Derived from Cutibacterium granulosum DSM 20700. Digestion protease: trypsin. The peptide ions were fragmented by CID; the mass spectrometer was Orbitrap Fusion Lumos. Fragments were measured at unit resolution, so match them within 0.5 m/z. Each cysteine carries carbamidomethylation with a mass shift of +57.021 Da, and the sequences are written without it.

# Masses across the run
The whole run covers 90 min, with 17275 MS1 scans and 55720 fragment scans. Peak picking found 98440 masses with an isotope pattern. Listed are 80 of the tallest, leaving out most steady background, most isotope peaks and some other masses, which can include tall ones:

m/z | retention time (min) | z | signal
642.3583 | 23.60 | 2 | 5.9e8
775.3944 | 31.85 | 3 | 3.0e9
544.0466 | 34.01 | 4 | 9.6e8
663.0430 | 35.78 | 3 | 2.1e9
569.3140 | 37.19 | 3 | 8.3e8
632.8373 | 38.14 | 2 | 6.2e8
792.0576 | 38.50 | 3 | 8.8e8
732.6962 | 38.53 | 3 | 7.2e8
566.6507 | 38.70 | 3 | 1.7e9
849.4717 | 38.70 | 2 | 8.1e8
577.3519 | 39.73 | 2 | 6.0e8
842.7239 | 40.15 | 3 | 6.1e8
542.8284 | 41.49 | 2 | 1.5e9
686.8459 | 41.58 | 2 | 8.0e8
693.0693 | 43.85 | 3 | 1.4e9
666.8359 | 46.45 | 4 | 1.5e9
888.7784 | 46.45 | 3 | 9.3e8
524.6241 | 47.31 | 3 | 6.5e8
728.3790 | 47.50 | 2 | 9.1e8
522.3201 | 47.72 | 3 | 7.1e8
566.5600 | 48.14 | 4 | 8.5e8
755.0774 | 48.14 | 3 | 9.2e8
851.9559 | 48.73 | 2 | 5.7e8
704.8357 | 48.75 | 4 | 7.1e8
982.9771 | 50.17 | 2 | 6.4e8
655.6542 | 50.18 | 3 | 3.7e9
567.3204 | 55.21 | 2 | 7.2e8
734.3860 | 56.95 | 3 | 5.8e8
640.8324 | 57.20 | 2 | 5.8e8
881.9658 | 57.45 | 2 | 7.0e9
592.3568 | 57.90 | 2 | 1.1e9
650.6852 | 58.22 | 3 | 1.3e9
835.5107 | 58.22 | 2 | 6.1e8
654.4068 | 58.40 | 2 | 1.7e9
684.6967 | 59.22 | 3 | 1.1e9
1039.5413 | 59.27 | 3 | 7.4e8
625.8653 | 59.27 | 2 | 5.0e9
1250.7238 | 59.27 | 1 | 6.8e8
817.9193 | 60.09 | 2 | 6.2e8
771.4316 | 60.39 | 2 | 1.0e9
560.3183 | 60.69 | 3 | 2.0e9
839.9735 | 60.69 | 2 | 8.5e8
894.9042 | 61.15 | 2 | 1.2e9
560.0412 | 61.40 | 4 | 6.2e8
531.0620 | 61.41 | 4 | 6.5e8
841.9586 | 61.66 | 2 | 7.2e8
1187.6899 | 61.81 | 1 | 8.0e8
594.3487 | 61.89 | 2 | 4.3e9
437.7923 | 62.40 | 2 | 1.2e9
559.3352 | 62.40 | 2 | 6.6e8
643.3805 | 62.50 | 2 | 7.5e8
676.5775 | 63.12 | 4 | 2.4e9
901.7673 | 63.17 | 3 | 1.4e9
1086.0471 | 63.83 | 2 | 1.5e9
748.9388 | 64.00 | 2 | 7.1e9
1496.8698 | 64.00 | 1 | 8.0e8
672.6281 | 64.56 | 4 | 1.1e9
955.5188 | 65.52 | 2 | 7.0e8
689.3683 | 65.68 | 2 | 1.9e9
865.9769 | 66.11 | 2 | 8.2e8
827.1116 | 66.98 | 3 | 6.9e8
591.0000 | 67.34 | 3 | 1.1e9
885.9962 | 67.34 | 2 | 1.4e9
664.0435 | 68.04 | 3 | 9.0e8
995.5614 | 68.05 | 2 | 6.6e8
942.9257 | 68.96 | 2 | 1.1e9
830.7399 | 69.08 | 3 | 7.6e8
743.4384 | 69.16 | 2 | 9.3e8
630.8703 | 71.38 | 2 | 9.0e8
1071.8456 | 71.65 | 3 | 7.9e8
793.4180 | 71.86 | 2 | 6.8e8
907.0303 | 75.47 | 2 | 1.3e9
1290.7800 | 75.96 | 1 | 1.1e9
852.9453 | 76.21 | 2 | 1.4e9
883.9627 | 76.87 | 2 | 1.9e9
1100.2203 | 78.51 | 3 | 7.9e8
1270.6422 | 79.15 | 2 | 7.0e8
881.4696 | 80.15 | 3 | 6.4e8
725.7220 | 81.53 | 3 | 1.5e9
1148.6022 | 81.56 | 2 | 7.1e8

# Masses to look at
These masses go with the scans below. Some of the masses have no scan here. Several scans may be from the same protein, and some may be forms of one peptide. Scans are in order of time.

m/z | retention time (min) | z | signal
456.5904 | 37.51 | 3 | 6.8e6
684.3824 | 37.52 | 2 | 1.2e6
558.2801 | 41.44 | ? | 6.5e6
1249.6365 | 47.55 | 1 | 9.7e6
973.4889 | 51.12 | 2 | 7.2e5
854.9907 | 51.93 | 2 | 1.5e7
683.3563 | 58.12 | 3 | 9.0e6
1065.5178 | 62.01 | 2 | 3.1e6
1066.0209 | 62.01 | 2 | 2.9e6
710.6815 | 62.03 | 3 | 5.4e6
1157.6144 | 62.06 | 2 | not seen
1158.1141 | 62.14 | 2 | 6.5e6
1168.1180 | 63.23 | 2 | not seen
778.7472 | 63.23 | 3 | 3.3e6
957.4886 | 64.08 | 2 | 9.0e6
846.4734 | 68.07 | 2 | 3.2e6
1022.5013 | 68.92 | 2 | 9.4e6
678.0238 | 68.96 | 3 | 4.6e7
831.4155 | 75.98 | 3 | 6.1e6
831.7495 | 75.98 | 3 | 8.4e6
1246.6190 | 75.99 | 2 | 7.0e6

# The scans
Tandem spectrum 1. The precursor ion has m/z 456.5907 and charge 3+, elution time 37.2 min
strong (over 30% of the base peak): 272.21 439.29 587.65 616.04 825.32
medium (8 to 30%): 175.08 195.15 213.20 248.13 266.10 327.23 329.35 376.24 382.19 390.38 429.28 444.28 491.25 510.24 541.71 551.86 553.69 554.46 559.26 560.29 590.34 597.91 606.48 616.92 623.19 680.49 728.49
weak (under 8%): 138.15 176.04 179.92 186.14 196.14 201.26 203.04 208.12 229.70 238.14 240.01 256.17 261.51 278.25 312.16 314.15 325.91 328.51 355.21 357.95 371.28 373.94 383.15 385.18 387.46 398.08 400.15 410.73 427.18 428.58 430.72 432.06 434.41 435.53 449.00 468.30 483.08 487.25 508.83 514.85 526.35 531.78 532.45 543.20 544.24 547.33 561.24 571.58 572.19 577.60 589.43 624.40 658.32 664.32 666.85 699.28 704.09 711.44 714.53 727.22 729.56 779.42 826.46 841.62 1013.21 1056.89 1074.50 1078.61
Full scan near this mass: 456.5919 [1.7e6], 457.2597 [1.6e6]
Assignment: HGAPFLSDVLRR (99%)
Peak identities: 616.04 [y11^2], 272.21 [y4^2], 825.32 [b8], 587.65 [y10^2], 551.86 [y9^2], 510.24 [b5], 248.13 [b3-18], 195.15 [b2], 266.10 [b3], 175.08 [y1], 444.28 [y3], 623.19 [b6], 826.46 [b8 iso1], 314.15 [y2-17], 526.35 [y4-17], 238.14 [a3], 658.32 [y5], 312.16 [b6^2]

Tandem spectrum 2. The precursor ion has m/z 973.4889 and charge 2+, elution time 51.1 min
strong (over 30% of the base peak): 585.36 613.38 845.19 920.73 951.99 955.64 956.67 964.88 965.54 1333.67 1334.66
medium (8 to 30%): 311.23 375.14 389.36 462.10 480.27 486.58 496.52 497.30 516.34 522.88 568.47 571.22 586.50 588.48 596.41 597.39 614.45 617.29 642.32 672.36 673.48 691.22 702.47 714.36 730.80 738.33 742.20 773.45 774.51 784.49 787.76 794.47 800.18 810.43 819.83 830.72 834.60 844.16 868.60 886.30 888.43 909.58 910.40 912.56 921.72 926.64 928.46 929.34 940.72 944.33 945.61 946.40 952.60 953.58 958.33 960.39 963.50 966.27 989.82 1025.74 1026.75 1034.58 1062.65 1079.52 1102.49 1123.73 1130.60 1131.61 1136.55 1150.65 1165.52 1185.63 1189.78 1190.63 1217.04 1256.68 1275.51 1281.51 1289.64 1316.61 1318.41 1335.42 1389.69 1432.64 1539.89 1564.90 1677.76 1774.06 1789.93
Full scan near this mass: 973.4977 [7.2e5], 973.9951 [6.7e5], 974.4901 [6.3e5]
Assignment: RILMVPTTAFSSYSGCR (99%)
Peak identities: 964.88 [parent-18^2], 1333.67 [y12], 585.36 [a5], 613.38 [b5], 596.41 [b5-17], 946.40 [y8-17], 1130.60 [b10], 912.56 [b8], 1131.61 [b10 iso1], 375.14 [y3-17], 1789.93 [y16], 497.30 [b4-17], 642.32 [y5], 1432.64 [y13], 1034.58 [y9], 568.47 [y10^2], 462.10 [y4-17], 794.47 [b7-17], 963.50 [y8], 614.45 [b5 iso1]

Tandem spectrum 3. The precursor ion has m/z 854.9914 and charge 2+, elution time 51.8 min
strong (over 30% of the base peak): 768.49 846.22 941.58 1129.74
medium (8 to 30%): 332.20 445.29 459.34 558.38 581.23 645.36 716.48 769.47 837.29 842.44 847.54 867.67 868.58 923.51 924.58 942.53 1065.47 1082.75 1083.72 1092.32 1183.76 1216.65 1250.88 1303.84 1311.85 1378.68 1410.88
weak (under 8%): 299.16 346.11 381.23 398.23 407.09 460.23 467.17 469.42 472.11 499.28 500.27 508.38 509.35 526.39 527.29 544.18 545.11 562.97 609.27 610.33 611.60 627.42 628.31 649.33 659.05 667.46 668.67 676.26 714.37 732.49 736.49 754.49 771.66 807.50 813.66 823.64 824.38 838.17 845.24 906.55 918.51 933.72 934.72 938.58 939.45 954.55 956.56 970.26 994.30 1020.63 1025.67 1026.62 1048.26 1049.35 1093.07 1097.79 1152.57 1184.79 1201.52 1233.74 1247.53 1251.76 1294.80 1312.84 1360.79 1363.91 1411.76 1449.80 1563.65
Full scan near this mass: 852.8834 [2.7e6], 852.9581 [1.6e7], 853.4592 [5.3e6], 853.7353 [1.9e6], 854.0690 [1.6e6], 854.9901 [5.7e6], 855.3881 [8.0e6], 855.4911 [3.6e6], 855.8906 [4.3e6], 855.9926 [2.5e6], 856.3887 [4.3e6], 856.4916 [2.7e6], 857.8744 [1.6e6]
Assignment: QAVVQTGSAVPLVLGNR (99%)
Peak identities: 768.49 [y7], 846.22 [parent-18^2], 941.58 [b10], 1082.75 [y11], 867.67 [y8], 459.34 [y4], 769.47 [y7 iso1], 1183.76 [y12], 1250.88 [b13], 1083.72 [y11 iso1], 558.38 [y5], 1410.88 [y14], 924.58 [b10-17], 842.44 [b9], 923.51 [b10-18], 942.53 [b10 iso1], 1311.85 [y13], 868.58 [y8 iso1], 938.58 [y9], 610.33 [b6-17], 299.16 [b3], 1363.91 [b14], 1184.79 [y12 iso1], 1312.84 [y13 iso1], 754.49 [b8-17], 1025.67 [y10], 1411.76 [y14 iso1], 381.23 [b4-17], 509.35 [b5-17], 398.23 [b4], 460.23 [y4 iso1], 627.42 [b6], 939.45 [y9 iso1], 1026.62 [y10 iso1], 1251.76 [b13 iso1], 1294.80 [y13-17], 508.38 [b5-18], 667.46 [b7-17], 526.39 [b5], 1233.74 [b13-17], 1020.63 [b11-18]

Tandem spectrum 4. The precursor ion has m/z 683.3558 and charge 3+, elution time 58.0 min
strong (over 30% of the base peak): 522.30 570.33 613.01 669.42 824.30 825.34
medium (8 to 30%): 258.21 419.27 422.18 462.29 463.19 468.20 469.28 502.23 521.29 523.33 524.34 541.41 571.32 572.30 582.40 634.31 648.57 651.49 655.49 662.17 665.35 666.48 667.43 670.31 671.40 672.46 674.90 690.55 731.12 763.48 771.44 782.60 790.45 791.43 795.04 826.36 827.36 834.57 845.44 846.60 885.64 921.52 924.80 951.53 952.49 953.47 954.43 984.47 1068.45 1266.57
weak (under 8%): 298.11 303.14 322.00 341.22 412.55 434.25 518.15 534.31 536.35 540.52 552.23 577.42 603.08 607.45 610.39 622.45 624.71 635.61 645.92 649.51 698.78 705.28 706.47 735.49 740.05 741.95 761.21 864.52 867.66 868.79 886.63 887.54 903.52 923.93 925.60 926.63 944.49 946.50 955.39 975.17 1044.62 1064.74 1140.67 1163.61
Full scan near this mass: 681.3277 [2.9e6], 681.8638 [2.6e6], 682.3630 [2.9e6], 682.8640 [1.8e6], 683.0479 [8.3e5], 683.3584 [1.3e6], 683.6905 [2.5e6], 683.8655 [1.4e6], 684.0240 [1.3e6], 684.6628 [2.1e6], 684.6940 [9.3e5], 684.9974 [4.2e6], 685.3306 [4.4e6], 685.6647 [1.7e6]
Assignment: SATVGTHPSLISDIVTFM[+15.9949]R (99%)
Peak identities: 570.33 [y4], 669.42 [y5], 670.31 [y5 iso1], 634.31 [b13^2], 469.28 [y3], 731.12 [b15-18^2], 571.32 [y4 iso1], 845.44 [y15^2], 690.55 [b14^2], 782.60 [y6], 790.45 [b16^2], 984.47 [y8], 951.53 [b10], 1266.57 [b13], 341.22 [b4-18], 552.23 [y4-18], 740.05 [b15^2], 1064.74 [b11]

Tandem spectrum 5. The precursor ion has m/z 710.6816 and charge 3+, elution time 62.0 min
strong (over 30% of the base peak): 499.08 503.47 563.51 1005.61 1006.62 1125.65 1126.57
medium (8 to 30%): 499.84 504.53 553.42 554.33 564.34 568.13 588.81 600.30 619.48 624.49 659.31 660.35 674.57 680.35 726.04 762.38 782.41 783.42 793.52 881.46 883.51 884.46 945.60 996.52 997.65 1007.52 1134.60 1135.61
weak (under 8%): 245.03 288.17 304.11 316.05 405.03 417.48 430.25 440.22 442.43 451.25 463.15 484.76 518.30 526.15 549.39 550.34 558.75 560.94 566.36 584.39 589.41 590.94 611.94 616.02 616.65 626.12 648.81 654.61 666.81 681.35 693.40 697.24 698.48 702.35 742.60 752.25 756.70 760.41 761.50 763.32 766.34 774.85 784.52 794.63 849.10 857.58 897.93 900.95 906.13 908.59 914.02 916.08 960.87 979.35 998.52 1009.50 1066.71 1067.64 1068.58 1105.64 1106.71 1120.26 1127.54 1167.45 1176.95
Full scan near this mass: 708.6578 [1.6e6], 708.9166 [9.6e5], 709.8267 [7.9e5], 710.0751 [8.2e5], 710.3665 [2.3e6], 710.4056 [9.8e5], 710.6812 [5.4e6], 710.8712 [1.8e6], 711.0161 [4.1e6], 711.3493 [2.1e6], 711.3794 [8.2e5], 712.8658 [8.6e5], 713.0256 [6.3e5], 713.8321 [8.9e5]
Assignment: SGRPSDPWLEPDINDYLR (99%)
Peak identities: 563.51 [b10^2], 1005.61 [y8], 503.47 [y8^2], 1006.62 [y8 iso1], 1125.65 [b10], 499.08 [b9^2], 1126.57 [b10 iso1], 883.51 [b8], 600.30 [b6], 996.52 [b9], 1134.60 [y9], 680.35 [y5], 568.13 [y9^2], 997.65 [b9 iso1], 624.49 [y10^2], 793.52 [y6], 884.46 [b8 iso1], 726.04 [b13^2], 566.36 [y4], 908.59 [y7], 611.94 [b11^2], 681.35 [y5 iso1], 794.63 [y6 iso1], 451.25 [y3], 288.17 [y2]

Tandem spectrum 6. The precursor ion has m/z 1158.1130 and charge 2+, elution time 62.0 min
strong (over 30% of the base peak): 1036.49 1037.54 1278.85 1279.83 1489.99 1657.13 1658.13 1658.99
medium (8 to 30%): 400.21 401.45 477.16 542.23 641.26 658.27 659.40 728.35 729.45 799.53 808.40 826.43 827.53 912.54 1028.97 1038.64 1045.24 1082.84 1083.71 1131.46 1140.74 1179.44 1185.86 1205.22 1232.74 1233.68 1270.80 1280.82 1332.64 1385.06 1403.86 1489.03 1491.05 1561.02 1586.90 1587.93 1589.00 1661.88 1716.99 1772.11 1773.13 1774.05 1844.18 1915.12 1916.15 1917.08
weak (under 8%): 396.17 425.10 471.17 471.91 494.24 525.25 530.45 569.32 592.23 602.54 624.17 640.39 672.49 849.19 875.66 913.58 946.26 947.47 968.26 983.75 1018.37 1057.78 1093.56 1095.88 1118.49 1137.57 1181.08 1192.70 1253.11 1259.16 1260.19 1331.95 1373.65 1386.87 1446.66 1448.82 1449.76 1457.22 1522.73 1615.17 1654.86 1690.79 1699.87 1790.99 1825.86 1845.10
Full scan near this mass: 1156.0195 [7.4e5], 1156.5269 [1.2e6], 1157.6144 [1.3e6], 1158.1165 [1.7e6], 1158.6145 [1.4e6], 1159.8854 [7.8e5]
Assignment: GAAGSQADPAPIPVVALAGEAAPAGR isolated at M+1 (99%)
Peak identities: 1657.13 [y18], 1658.13 [y18 iso1], 1278.85 [y14], 1036.49 [b12], 400.21 [y4], 1082.84 [y12], 1489.03 [y16], 728.35 [y8], 658.27 [b8], 826.43 [b10], 1916.15 [b22 iso1], 1083.71 [y12 iso1], 1915.12 [b22], 799.53 [y9], 912.54 [y10], 542.23 [y6], 1232.74 [b14], 1586.90 [b18], 729.45 [y8 iso1], 1773.13 [b20], 1587.93 [b18 iso1], 827.53 [b10 iso1], 808.40 [b10-18], 1844.18 [b21], 641.26 [b8-17], 659.40 [b8 iso1], 1772.11 [y19], 1774.05 [b20 iso1], 1233.68 [b14 iso1], 1845.10 [b21 iso1], 983.75 [y11], 1331.95 [b15], 913.58 [y10 iso1], 640.39 [b8-18], 471.17 [y5]

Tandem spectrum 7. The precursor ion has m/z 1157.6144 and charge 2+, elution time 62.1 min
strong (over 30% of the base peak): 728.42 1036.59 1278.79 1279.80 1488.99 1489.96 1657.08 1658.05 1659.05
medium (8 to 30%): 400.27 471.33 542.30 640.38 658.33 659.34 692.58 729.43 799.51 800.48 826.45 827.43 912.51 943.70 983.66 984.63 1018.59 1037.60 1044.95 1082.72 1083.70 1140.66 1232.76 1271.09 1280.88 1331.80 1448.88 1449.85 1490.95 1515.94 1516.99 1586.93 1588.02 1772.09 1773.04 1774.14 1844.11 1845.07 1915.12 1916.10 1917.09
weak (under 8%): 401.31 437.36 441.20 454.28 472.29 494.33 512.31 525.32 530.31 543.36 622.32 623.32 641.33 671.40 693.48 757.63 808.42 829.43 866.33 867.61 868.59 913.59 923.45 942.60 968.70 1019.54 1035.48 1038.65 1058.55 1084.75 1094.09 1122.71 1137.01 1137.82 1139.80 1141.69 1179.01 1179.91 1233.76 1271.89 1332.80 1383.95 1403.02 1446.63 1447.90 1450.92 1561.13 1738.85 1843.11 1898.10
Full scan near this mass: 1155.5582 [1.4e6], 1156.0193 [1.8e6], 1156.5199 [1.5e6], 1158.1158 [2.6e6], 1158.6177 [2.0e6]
Assignment: GAAGSQADPAPIPVVALAGEAAPAGR (99%)
Peak identities: 1658.05 [y18 iso1], 1657.08 [y18], 1279.80 [y14 iso1], 1278.79 [y14], 1488.99 [y16], 1036.59 [b12], 728.42 [y8], 658.33 [b8], 1037.60 [b12 iso1], 400.27 [y4], 1773.04 [b20], 799.51 [y9], 826.45 [b10], 1082.72 [y12], 983.66 [y11], 1915.12 [b22], 1774.14 [b20 iso1], 1772.09 [y19], 542.30 [y6], 827.43 [b10 iso1], 1083.70 [y12 iso1], 1844.11 [b21], 1586.93 [b18], 912.51 [y10], 1232.76 [b14], 640.38 [b8-18], 729.43 [y8 iso1], 984.63 [y11 iso1], 471.33 [y5], 800.48 [y9 iso1], 1588.02 [b18 iso1], 1018.59 [b12-18], 1515.94 [b17], 659.34 [b8 iso1], 1516.99 [b17 iso1], 1845.07 [b21 iso1], 1331.80 [b15], 808.42 [b10-18], 1233.76 [b14 iso1], 543.36 [b7], 1332.80 [b15 iso1], 401.31 [y4 iso1], 525.32 [b7-18], 913.59 [y10 iso1], 1898.10 [b22-17], 1843.11 [y20], 472.29 [b6], 454.28 [b6-18], 671.40 [y7], 923.45 [b11]

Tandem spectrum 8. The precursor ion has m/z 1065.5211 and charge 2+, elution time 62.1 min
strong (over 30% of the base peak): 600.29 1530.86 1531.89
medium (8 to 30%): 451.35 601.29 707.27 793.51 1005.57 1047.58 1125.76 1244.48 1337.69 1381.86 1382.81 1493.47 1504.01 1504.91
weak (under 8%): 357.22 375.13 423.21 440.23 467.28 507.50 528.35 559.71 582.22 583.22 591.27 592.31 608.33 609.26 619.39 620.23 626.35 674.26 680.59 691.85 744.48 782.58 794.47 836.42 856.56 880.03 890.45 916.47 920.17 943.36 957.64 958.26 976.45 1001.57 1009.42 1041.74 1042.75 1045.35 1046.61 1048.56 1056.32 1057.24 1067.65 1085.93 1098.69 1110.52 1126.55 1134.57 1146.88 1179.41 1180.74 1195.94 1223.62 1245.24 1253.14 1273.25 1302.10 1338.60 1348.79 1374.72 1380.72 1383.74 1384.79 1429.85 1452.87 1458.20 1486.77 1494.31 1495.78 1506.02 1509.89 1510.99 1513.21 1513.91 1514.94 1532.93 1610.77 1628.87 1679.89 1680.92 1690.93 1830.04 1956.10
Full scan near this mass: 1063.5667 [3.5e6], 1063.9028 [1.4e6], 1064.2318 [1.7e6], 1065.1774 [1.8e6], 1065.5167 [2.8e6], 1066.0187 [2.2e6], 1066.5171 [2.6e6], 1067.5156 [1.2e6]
The same neutral mass as scan 5, at another charge and at about the same time. The peaks in common include scan 5's b6, b10, y3, y6, y8 and y9.
Assignment: SGRPSDPWLEPDINDYLR (99%)
Peak identities: 600.29 [b6], 1530.86 [y12], 1531.89 [y12 iso1], 793.51 [y6], 1005.57 [y8], 1337.69 [b12], 451.35 [y3], 1125.76 [b10], 601.29 [b6 iso1], 1338.60 [b12 iso1], 1679.89 [b15], 794.47 [y6 iso1], 1830.04 [y15], 890.45 [y7-18], 1513.91 [y12-17], 1628.87 [y13-17], 1680.92 [b15 iso1], 467.28 [b5-18], 1134.57 [y9], 1956.10 [b17]

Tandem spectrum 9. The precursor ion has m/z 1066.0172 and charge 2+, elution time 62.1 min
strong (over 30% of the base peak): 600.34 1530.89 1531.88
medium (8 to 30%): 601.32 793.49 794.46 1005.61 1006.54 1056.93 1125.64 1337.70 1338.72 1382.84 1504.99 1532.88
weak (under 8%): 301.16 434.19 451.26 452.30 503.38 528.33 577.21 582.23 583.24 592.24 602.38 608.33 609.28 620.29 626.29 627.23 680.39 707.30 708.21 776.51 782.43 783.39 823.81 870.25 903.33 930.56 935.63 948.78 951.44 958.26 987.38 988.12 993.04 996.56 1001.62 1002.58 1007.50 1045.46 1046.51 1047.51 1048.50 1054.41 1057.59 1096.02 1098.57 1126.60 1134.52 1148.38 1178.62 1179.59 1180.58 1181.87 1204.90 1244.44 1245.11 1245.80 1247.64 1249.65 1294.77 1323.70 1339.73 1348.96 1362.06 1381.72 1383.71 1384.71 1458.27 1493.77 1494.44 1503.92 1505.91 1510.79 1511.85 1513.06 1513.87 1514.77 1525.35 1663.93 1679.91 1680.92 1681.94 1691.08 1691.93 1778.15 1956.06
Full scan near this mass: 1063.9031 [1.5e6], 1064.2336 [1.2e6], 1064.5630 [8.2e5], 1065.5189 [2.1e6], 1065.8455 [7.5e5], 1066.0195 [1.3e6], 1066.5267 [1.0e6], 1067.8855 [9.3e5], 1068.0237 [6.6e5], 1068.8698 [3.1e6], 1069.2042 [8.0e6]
Assignment: SGRPSDPWLEPDINDYLR isolated at M+1 (99%)
Peak identities: 600.34 [b6], 1531.88 [y12 iso1], 1530.89 [y12], 601.32 [b6 iso1], 793.49 [y6], 1005.61 [y8], 1337.70 [b12], 794.46 [y6 iso1], 1125.64 [b10], 1006.54 [y8 iso1], 1338.72 [b12 iso1], 1056.93 [parent-18^2], 1679.91 [b15], 451.26 [y3], 1126.60 [b10 iso1], 1680.92 [b15 iso1], 582.23 [b6-18], 996.56 [b9], 1247.64 [y10], 452.30 [y3 iso1]

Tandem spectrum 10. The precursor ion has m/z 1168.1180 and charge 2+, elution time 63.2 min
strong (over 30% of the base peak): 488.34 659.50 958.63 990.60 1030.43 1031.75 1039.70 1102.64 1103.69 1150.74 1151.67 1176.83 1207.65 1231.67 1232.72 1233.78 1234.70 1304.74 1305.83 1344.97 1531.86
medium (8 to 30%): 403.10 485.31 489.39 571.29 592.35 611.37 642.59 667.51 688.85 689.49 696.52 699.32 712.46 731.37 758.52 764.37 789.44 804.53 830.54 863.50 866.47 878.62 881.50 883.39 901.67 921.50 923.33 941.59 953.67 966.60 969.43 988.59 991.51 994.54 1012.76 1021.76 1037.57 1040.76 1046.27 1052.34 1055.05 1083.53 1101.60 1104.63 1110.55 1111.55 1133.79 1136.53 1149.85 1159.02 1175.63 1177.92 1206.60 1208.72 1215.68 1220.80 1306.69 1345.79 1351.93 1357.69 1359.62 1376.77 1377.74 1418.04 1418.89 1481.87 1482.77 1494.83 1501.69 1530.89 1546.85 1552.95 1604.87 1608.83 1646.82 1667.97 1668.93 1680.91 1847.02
Assignment: LLGPSAQHWLGTDQVGADLLSR isolated at M+1 (85%); other (15%)
Peak identities: 1231.67 [y12], 1103.69 [b10], 990.60 [b9], 488.34 [y4], 1232.72 [y12 iso1], 958.63 [y9], 1344.97 [y13], 1104.63 [b10 iso1], 731.37 [y7], 941.59 [y9-17], 1345.79 [y13 iso1], 1376.77 [b13], 830.54 [y8], 1847.02 [b18], 1530.89 [y14], 489.39 [y4 iso1], 1377.74 [b13 iso1], 804.53 [b8], 991.51 [b9 iso1], 1667.97 [y15], 667.51 [b7]

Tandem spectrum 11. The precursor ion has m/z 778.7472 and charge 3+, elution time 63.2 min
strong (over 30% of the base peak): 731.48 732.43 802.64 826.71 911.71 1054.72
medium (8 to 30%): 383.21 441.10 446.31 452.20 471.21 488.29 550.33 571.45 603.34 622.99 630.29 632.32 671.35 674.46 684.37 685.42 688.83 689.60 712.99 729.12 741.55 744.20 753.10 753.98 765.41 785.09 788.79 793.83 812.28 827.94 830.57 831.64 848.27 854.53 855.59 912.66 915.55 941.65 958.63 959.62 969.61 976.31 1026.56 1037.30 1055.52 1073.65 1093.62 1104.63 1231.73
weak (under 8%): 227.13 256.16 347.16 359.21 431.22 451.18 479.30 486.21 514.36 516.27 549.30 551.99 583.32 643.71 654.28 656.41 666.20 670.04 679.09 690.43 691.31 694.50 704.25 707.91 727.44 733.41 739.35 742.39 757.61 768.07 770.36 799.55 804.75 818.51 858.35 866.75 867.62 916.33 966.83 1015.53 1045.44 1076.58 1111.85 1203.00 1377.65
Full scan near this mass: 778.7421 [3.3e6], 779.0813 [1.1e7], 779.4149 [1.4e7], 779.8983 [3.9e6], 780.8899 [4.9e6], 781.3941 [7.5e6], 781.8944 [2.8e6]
Assignment: LLGPSAQHWLGTDQVGADLLSR (99%)
Peak identities: 731.48 [y7], 802.64 [b15^2], 1054.72 [y20^2], 753.10 [b14^2], 830.57 [y8], 488.29 [y4], 603.34 [y5], 674.46 [y6], 958.63 [y9], 1231.73 [y12], 1073.65 [y10], 688.83 [b13^2], 1037.30 [b20^2], 831.64 [y8 iso1], 227.13 [b2], 656.41 [y6-18], 866.75 [b17^2], 256.16 [a3]

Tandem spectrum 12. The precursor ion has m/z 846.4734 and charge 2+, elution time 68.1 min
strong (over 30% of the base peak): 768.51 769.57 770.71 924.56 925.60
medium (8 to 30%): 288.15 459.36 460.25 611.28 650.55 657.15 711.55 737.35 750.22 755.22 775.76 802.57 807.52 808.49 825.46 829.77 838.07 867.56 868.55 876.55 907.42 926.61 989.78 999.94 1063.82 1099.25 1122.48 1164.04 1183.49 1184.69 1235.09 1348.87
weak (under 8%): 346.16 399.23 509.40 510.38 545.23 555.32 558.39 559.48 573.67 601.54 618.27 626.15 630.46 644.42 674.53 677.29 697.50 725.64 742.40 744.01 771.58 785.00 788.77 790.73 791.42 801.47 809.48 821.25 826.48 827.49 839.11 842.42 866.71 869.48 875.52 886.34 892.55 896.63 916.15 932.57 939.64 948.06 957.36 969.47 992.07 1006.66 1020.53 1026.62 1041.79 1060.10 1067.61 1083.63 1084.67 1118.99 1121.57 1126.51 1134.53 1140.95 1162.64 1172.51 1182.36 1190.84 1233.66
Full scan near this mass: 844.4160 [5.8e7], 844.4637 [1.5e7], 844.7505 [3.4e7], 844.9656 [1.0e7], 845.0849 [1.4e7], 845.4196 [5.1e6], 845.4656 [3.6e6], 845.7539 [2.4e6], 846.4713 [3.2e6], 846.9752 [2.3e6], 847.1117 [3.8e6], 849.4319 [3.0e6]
Relative to scan 3, this peptide measures about 17.04 Da lighter. Shared peaks include that scan's y4, y5, y7, y8 and y12. Shifted by that mass: that scan's b5 to 509.40, b9 to 825.46, b10 to 924.56, b13 to 1233.66.
Assignment: [-17.0265]-QAVVQTGSAVPLVLGNR (99%)
Peak identities: 768.51 [y7], 924.56 [b10], 807.52 [b9-18], 867.56 [y8], 459.36 [y4], 737.35 [b8-17], 1183.49 [y12], 1184.69 [y12 iso1], 825.46 [b9], 907.42 [b10-17], 346.16 [y3], 1233.66 [b13], 509.40 [b5], 558.39 [y5], 1134.53 [b12]

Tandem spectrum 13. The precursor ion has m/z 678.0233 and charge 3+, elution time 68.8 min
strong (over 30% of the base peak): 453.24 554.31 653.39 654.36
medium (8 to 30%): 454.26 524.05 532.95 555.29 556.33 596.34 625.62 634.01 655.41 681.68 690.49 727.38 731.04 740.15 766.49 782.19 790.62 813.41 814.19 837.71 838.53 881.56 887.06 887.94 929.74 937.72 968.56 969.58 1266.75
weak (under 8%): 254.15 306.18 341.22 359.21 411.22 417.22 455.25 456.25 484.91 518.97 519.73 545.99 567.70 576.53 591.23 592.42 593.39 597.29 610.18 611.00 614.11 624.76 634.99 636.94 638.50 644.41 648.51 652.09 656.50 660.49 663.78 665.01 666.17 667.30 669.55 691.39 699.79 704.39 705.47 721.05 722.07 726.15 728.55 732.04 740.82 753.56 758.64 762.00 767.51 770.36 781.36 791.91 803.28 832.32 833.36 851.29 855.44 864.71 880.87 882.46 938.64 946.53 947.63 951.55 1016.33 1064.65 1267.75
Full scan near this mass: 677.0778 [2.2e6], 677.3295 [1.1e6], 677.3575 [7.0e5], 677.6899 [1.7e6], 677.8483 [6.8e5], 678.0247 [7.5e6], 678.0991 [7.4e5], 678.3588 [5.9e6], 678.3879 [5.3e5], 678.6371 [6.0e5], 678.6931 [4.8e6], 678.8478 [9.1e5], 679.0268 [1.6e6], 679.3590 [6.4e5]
Relative to scan 4, this peptide measures about 16.00 Da lighter. Recurring here: that scan's b11, b13, b13^2, b15^2 and b16^2. Moved by the same mass: that scan's y3 to 453.24, y4 to 554.31, y5 to 653.39, y6 to 766.49, y8 to 968.56.
Assignment: SATVGTHPSLISDIVTFMR (99%)
Peak identities: 653.39 [y5], 554.31 [y4], 453.24 [y3], 555.29 [y4 iso1], 740.15 [b15^2], 634.01 [b13^2], 731.04 [b15-18^2], 968.56 [y8], 790.62 [b16^2], 881.56 [y7], 937.72 [y17^2], 887.06 [y16^2], 681.68 [b14-18^2 or y12-17^2], 766.49 [y6], 837.71 [y15^2], 969.58 [y8 iso1], 524.05 [b11-18^2], 929.74 [b18^2], 1266.75 [b13], 532.95 [b11^2], 454.26 [y3 iso1], 1064.65 [b11], 341.22 [b4-18], 306.18 [y2], 882.46 [y7 iso1], 1267.75 [b13 iso1], 359.21 [b4], 758.64 [y13^2]

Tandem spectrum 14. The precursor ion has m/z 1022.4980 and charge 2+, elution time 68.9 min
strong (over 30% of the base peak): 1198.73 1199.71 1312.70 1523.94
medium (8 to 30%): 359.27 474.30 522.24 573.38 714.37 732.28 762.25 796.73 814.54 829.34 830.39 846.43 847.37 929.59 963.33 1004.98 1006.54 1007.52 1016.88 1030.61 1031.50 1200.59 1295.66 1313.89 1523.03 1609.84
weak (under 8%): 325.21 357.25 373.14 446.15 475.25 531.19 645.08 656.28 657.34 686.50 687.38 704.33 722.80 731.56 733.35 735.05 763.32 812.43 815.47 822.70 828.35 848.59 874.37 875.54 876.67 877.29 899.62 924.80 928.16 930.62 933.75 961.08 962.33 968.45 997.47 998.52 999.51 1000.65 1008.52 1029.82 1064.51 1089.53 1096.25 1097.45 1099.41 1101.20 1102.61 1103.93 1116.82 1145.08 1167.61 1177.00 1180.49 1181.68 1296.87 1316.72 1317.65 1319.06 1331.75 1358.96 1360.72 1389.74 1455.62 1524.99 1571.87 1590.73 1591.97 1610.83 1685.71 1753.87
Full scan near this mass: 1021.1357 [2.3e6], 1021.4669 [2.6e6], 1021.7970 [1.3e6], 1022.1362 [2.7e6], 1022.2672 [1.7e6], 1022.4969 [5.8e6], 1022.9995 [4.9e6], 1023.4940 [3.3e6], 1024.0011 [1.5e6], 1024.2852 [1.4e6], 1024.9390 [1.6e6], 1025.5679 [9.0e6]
Assignment: MDGMSPINPATDQLVDALR (99%)
Peak identities: 1198.73 [y11], 1199.71 [y11 iso1], 1312.70 [y12], 1313.89 [y12 iso1], 1523.03 [y14], 762.25 [y14^2], 846.43 [b8], 1030.61 [y9], 929.59 [y8], 829.34 [b8-17], 732.28 [b7], 1295.66 [y12-17], 474.30 [y4], 359.27 [y3], 714.37 [b7-18], 847.37 [b8 iso1], 796.73 [y15-18^2], 522.24 [b5], 1031.50 [y9 iso1], 573.38 [y5], 814.54 [y7], 1609.84 [y15], 899.62 [y17^2], 1591.97 [y15-18], 828.35 [b8-18], 930.62 [y8 iso1], 686.50 [y6], 997.47 [b10-17], 475.25 [y4 iso1], 1685.71 [b16], 733.35 [b7 iso1], 1610.83 [y15 iso1], 704.33 [a7]

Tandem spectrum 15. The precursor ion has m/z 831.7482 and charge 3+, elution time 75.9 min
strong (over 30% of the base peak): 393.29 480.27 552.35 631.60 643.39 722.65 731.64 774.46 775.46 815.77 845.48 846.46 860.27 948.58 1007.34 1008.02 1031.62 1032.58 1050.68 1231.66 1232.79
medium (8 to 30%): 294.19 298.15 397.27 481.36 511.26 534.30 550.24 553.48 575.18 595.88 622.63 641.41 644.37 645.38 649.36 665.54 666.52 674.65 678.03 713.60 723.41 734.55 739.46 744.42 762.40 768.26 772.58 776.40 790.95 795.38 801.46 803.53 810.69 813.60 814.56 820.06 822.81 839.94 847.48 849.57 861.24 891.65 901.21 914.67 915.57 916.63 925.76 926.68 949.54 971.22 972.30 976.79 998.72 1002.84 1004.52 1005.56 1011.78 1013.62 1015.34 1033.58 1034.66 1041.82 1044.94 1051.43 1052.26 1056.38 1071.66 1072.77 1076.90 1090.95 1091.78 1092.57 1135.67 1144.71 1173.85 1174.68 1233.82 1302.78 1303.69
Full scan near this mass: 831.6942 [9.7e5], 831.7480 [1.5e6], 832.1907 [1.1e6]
Assignment: DHSVIPAEVNQASLWAMYSVFK isolated at M+1 (90%)
Peak identities: 1031.62 [y8], 845.48 [y7], 480.27 [y4], 1007.34 [b18^2], 1032.58 [y8 iso1], 731.64 [b14^2], 722.65 [b14-18^2], 774.46 [y6], 643.39 [y5], 631.60 [b12^2], 948.58 [b9], 846.46 [y7 iso1], 1050.68 [b19^2], 552.35 [b5], 393.29 [y3], 1231.66 [y10], 1232.79 [y10 iso1], 775.46 [y6 iso1], 860.27 [b16^2], 1173.85 [b21^2], 925.76 [b17^2], 595.88 [b11^2], 971.22 [y17^2], 294.19 [y2], 649.36 [b6], 1144.71 [y9], 1302.78 [y11], 481.36 [y4 iso1], 1303.69 [y11 iso1], 949.54 [b9 iso1], 534.30 [b5-18], 553.48 [b5 iso1]

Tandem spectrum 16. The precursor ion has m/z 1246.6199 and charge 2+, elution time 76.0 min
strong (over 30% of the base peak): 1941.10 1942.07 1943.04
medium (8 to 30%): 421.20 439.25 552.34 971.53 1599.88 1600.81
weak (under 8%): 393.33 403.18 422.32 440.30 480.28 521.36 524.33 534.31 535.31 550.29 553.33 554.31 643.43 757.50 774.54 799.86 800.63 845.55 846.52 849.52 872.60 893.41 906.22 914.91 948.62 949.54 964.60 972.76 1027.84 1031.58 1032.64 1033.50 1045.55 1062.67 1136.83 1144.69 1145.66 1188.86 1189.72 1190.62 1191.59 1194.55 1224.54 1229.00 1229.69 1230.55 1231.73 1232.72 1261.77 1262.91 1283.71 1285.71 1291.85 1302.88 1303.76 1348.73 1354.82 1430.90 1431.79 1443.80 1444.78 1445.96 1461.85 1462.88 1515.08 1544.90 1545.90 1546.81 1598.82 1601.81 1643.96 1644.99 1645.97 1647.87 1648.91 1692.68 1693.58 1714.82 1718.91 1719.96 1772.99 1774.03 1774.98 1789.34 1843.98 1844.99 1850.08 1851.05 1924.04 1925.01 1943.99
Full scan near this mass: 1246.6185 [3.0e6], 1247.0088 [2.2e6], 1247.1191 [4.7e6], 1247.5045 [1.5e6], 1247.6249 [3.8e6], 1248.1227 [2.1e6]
Assignment: DHSVIPAEVNQASLWAMYSVFK (99%)
Peak identities: 1941.10 [y17], 552.34 [b5], 421.20 [b4-18], 439.25 [b4], 1545.90 [y13 iso1], 534.31 [b5-18], 1544.90 [y13], 553.33 [b5 iso1], 845.55 [y7], 1031.58 [y8], 1231.73 [y10], 1643.96 [y14], 524.33 [a5], 1302.88 [y11], 1032.64 [y8 iso1], 774.54 [y6], 1190.62 [b11], 1232.72 [y10 iso1], 1772.99 [y15], 846.52 [y7 iso1], 948.62 [b9], 1774.03 [y15 iso1], 1647.87 [b15], 1462.88 [b14 iso1], 1303.76 [y11 iso1], 1443.80 [b14-18], 1925.01 [y17-17 iso1], 643.43 [y5], 1461.85 [b14], 849.52 [b8], 1430.90 [y12], 1191.59 [b11 iso1], 440.30 [b4 iso1], 535.31 [b5-18 iso1], 1924.04 [y17-17], 1062.67 [b10], 1045.55 [b10-17], 757.50 [y6-17], 1431.79 [y12 iso1], 1851.05 [b17 iso1], 1144.69 [y9], 1843.98 [y16], 1718.91 [b16], 393.33 [y3], 1285.71 [y11-17], 1348.73 [b13], 1261.77 [b12], 1850.08 [b17]

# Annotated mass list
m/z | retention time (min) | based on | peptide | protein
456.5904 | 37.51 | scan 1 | HGAPFLSDVLRR | cpfC
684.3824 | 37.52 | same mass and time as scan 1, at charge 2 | HGAPFLSDVLRR | cpfC
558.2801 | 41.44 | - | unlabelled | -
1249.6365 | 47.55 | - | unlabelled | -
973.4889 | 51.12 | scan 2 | RILMVPTTAFSSYSGCR | cpfC
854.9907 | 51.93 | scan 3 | QAVVQTGSAVPLVLGNR | cpfC
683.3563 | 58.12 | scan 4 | SATVGTHPSLISDIVTFM[+15.9949]R | cpfC
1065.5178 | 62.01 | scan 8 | SGRPSDPWLEPDINDYLR | cpfC
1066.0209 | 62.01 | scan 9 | SGRPSDPWLEPDINDYLR isolated at M+1 | cpfC
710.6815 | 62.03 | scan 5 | SGRPSDPWLEPDINDYLR | cpfC
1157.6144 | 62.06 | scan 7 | GAAGSQADPAPIPVVALAGEAAPAGR | cpfC
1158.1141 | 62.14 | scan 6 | GAAGSQADPAPIPVVALAGEAAPAGR isolated at M+1 | cpfC
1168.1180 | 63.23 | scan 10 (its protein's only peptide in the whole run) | LLGPSAQHWLGTDQVGADLLSR isolated at M+1 | ABC transporter, permease protein (U1FFD9) (rests on one peptide)
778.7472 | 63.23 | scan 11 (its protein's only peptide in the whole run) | LLGPSAQHWLGTDQVGADLLSR | ABC transporter, permease protein (U1FFD9) (rests on one peptide)
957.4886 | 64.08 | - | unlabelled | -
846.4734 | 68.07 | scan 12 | [-17.0265]-QAVVQTGSAVPLVLGNR | cpfC
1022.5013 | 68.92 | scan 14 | MDGMSPINPATDQLVDALR | cpfC
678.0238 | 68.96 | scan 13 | SATVGTHPSLISDIVTFMR | cpfC
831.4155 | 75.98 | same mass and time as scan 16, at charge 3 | DHSVIPAEVNQASLWAMYSVFK | cpfC
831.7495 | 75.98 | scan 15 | DHSVIPAEVNQASLWAMYSVFK isolated at M+1 | cpfC
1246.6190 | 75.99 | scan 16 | DHSVIPAEVNQASLWAMYSVFK | cpfC

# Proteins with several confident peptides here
- Scans 1, 2, 3, 4, 5, 6, 7, 8, 9, 12, 13, 14, 15 and 16: 8 peptides of Multifunctional fusion protein (cpfC, U1EYM2). These scans cover residues 92-139, 147-163, 277-294, 340-358, 461-486 and 581-602 of its 811 residues.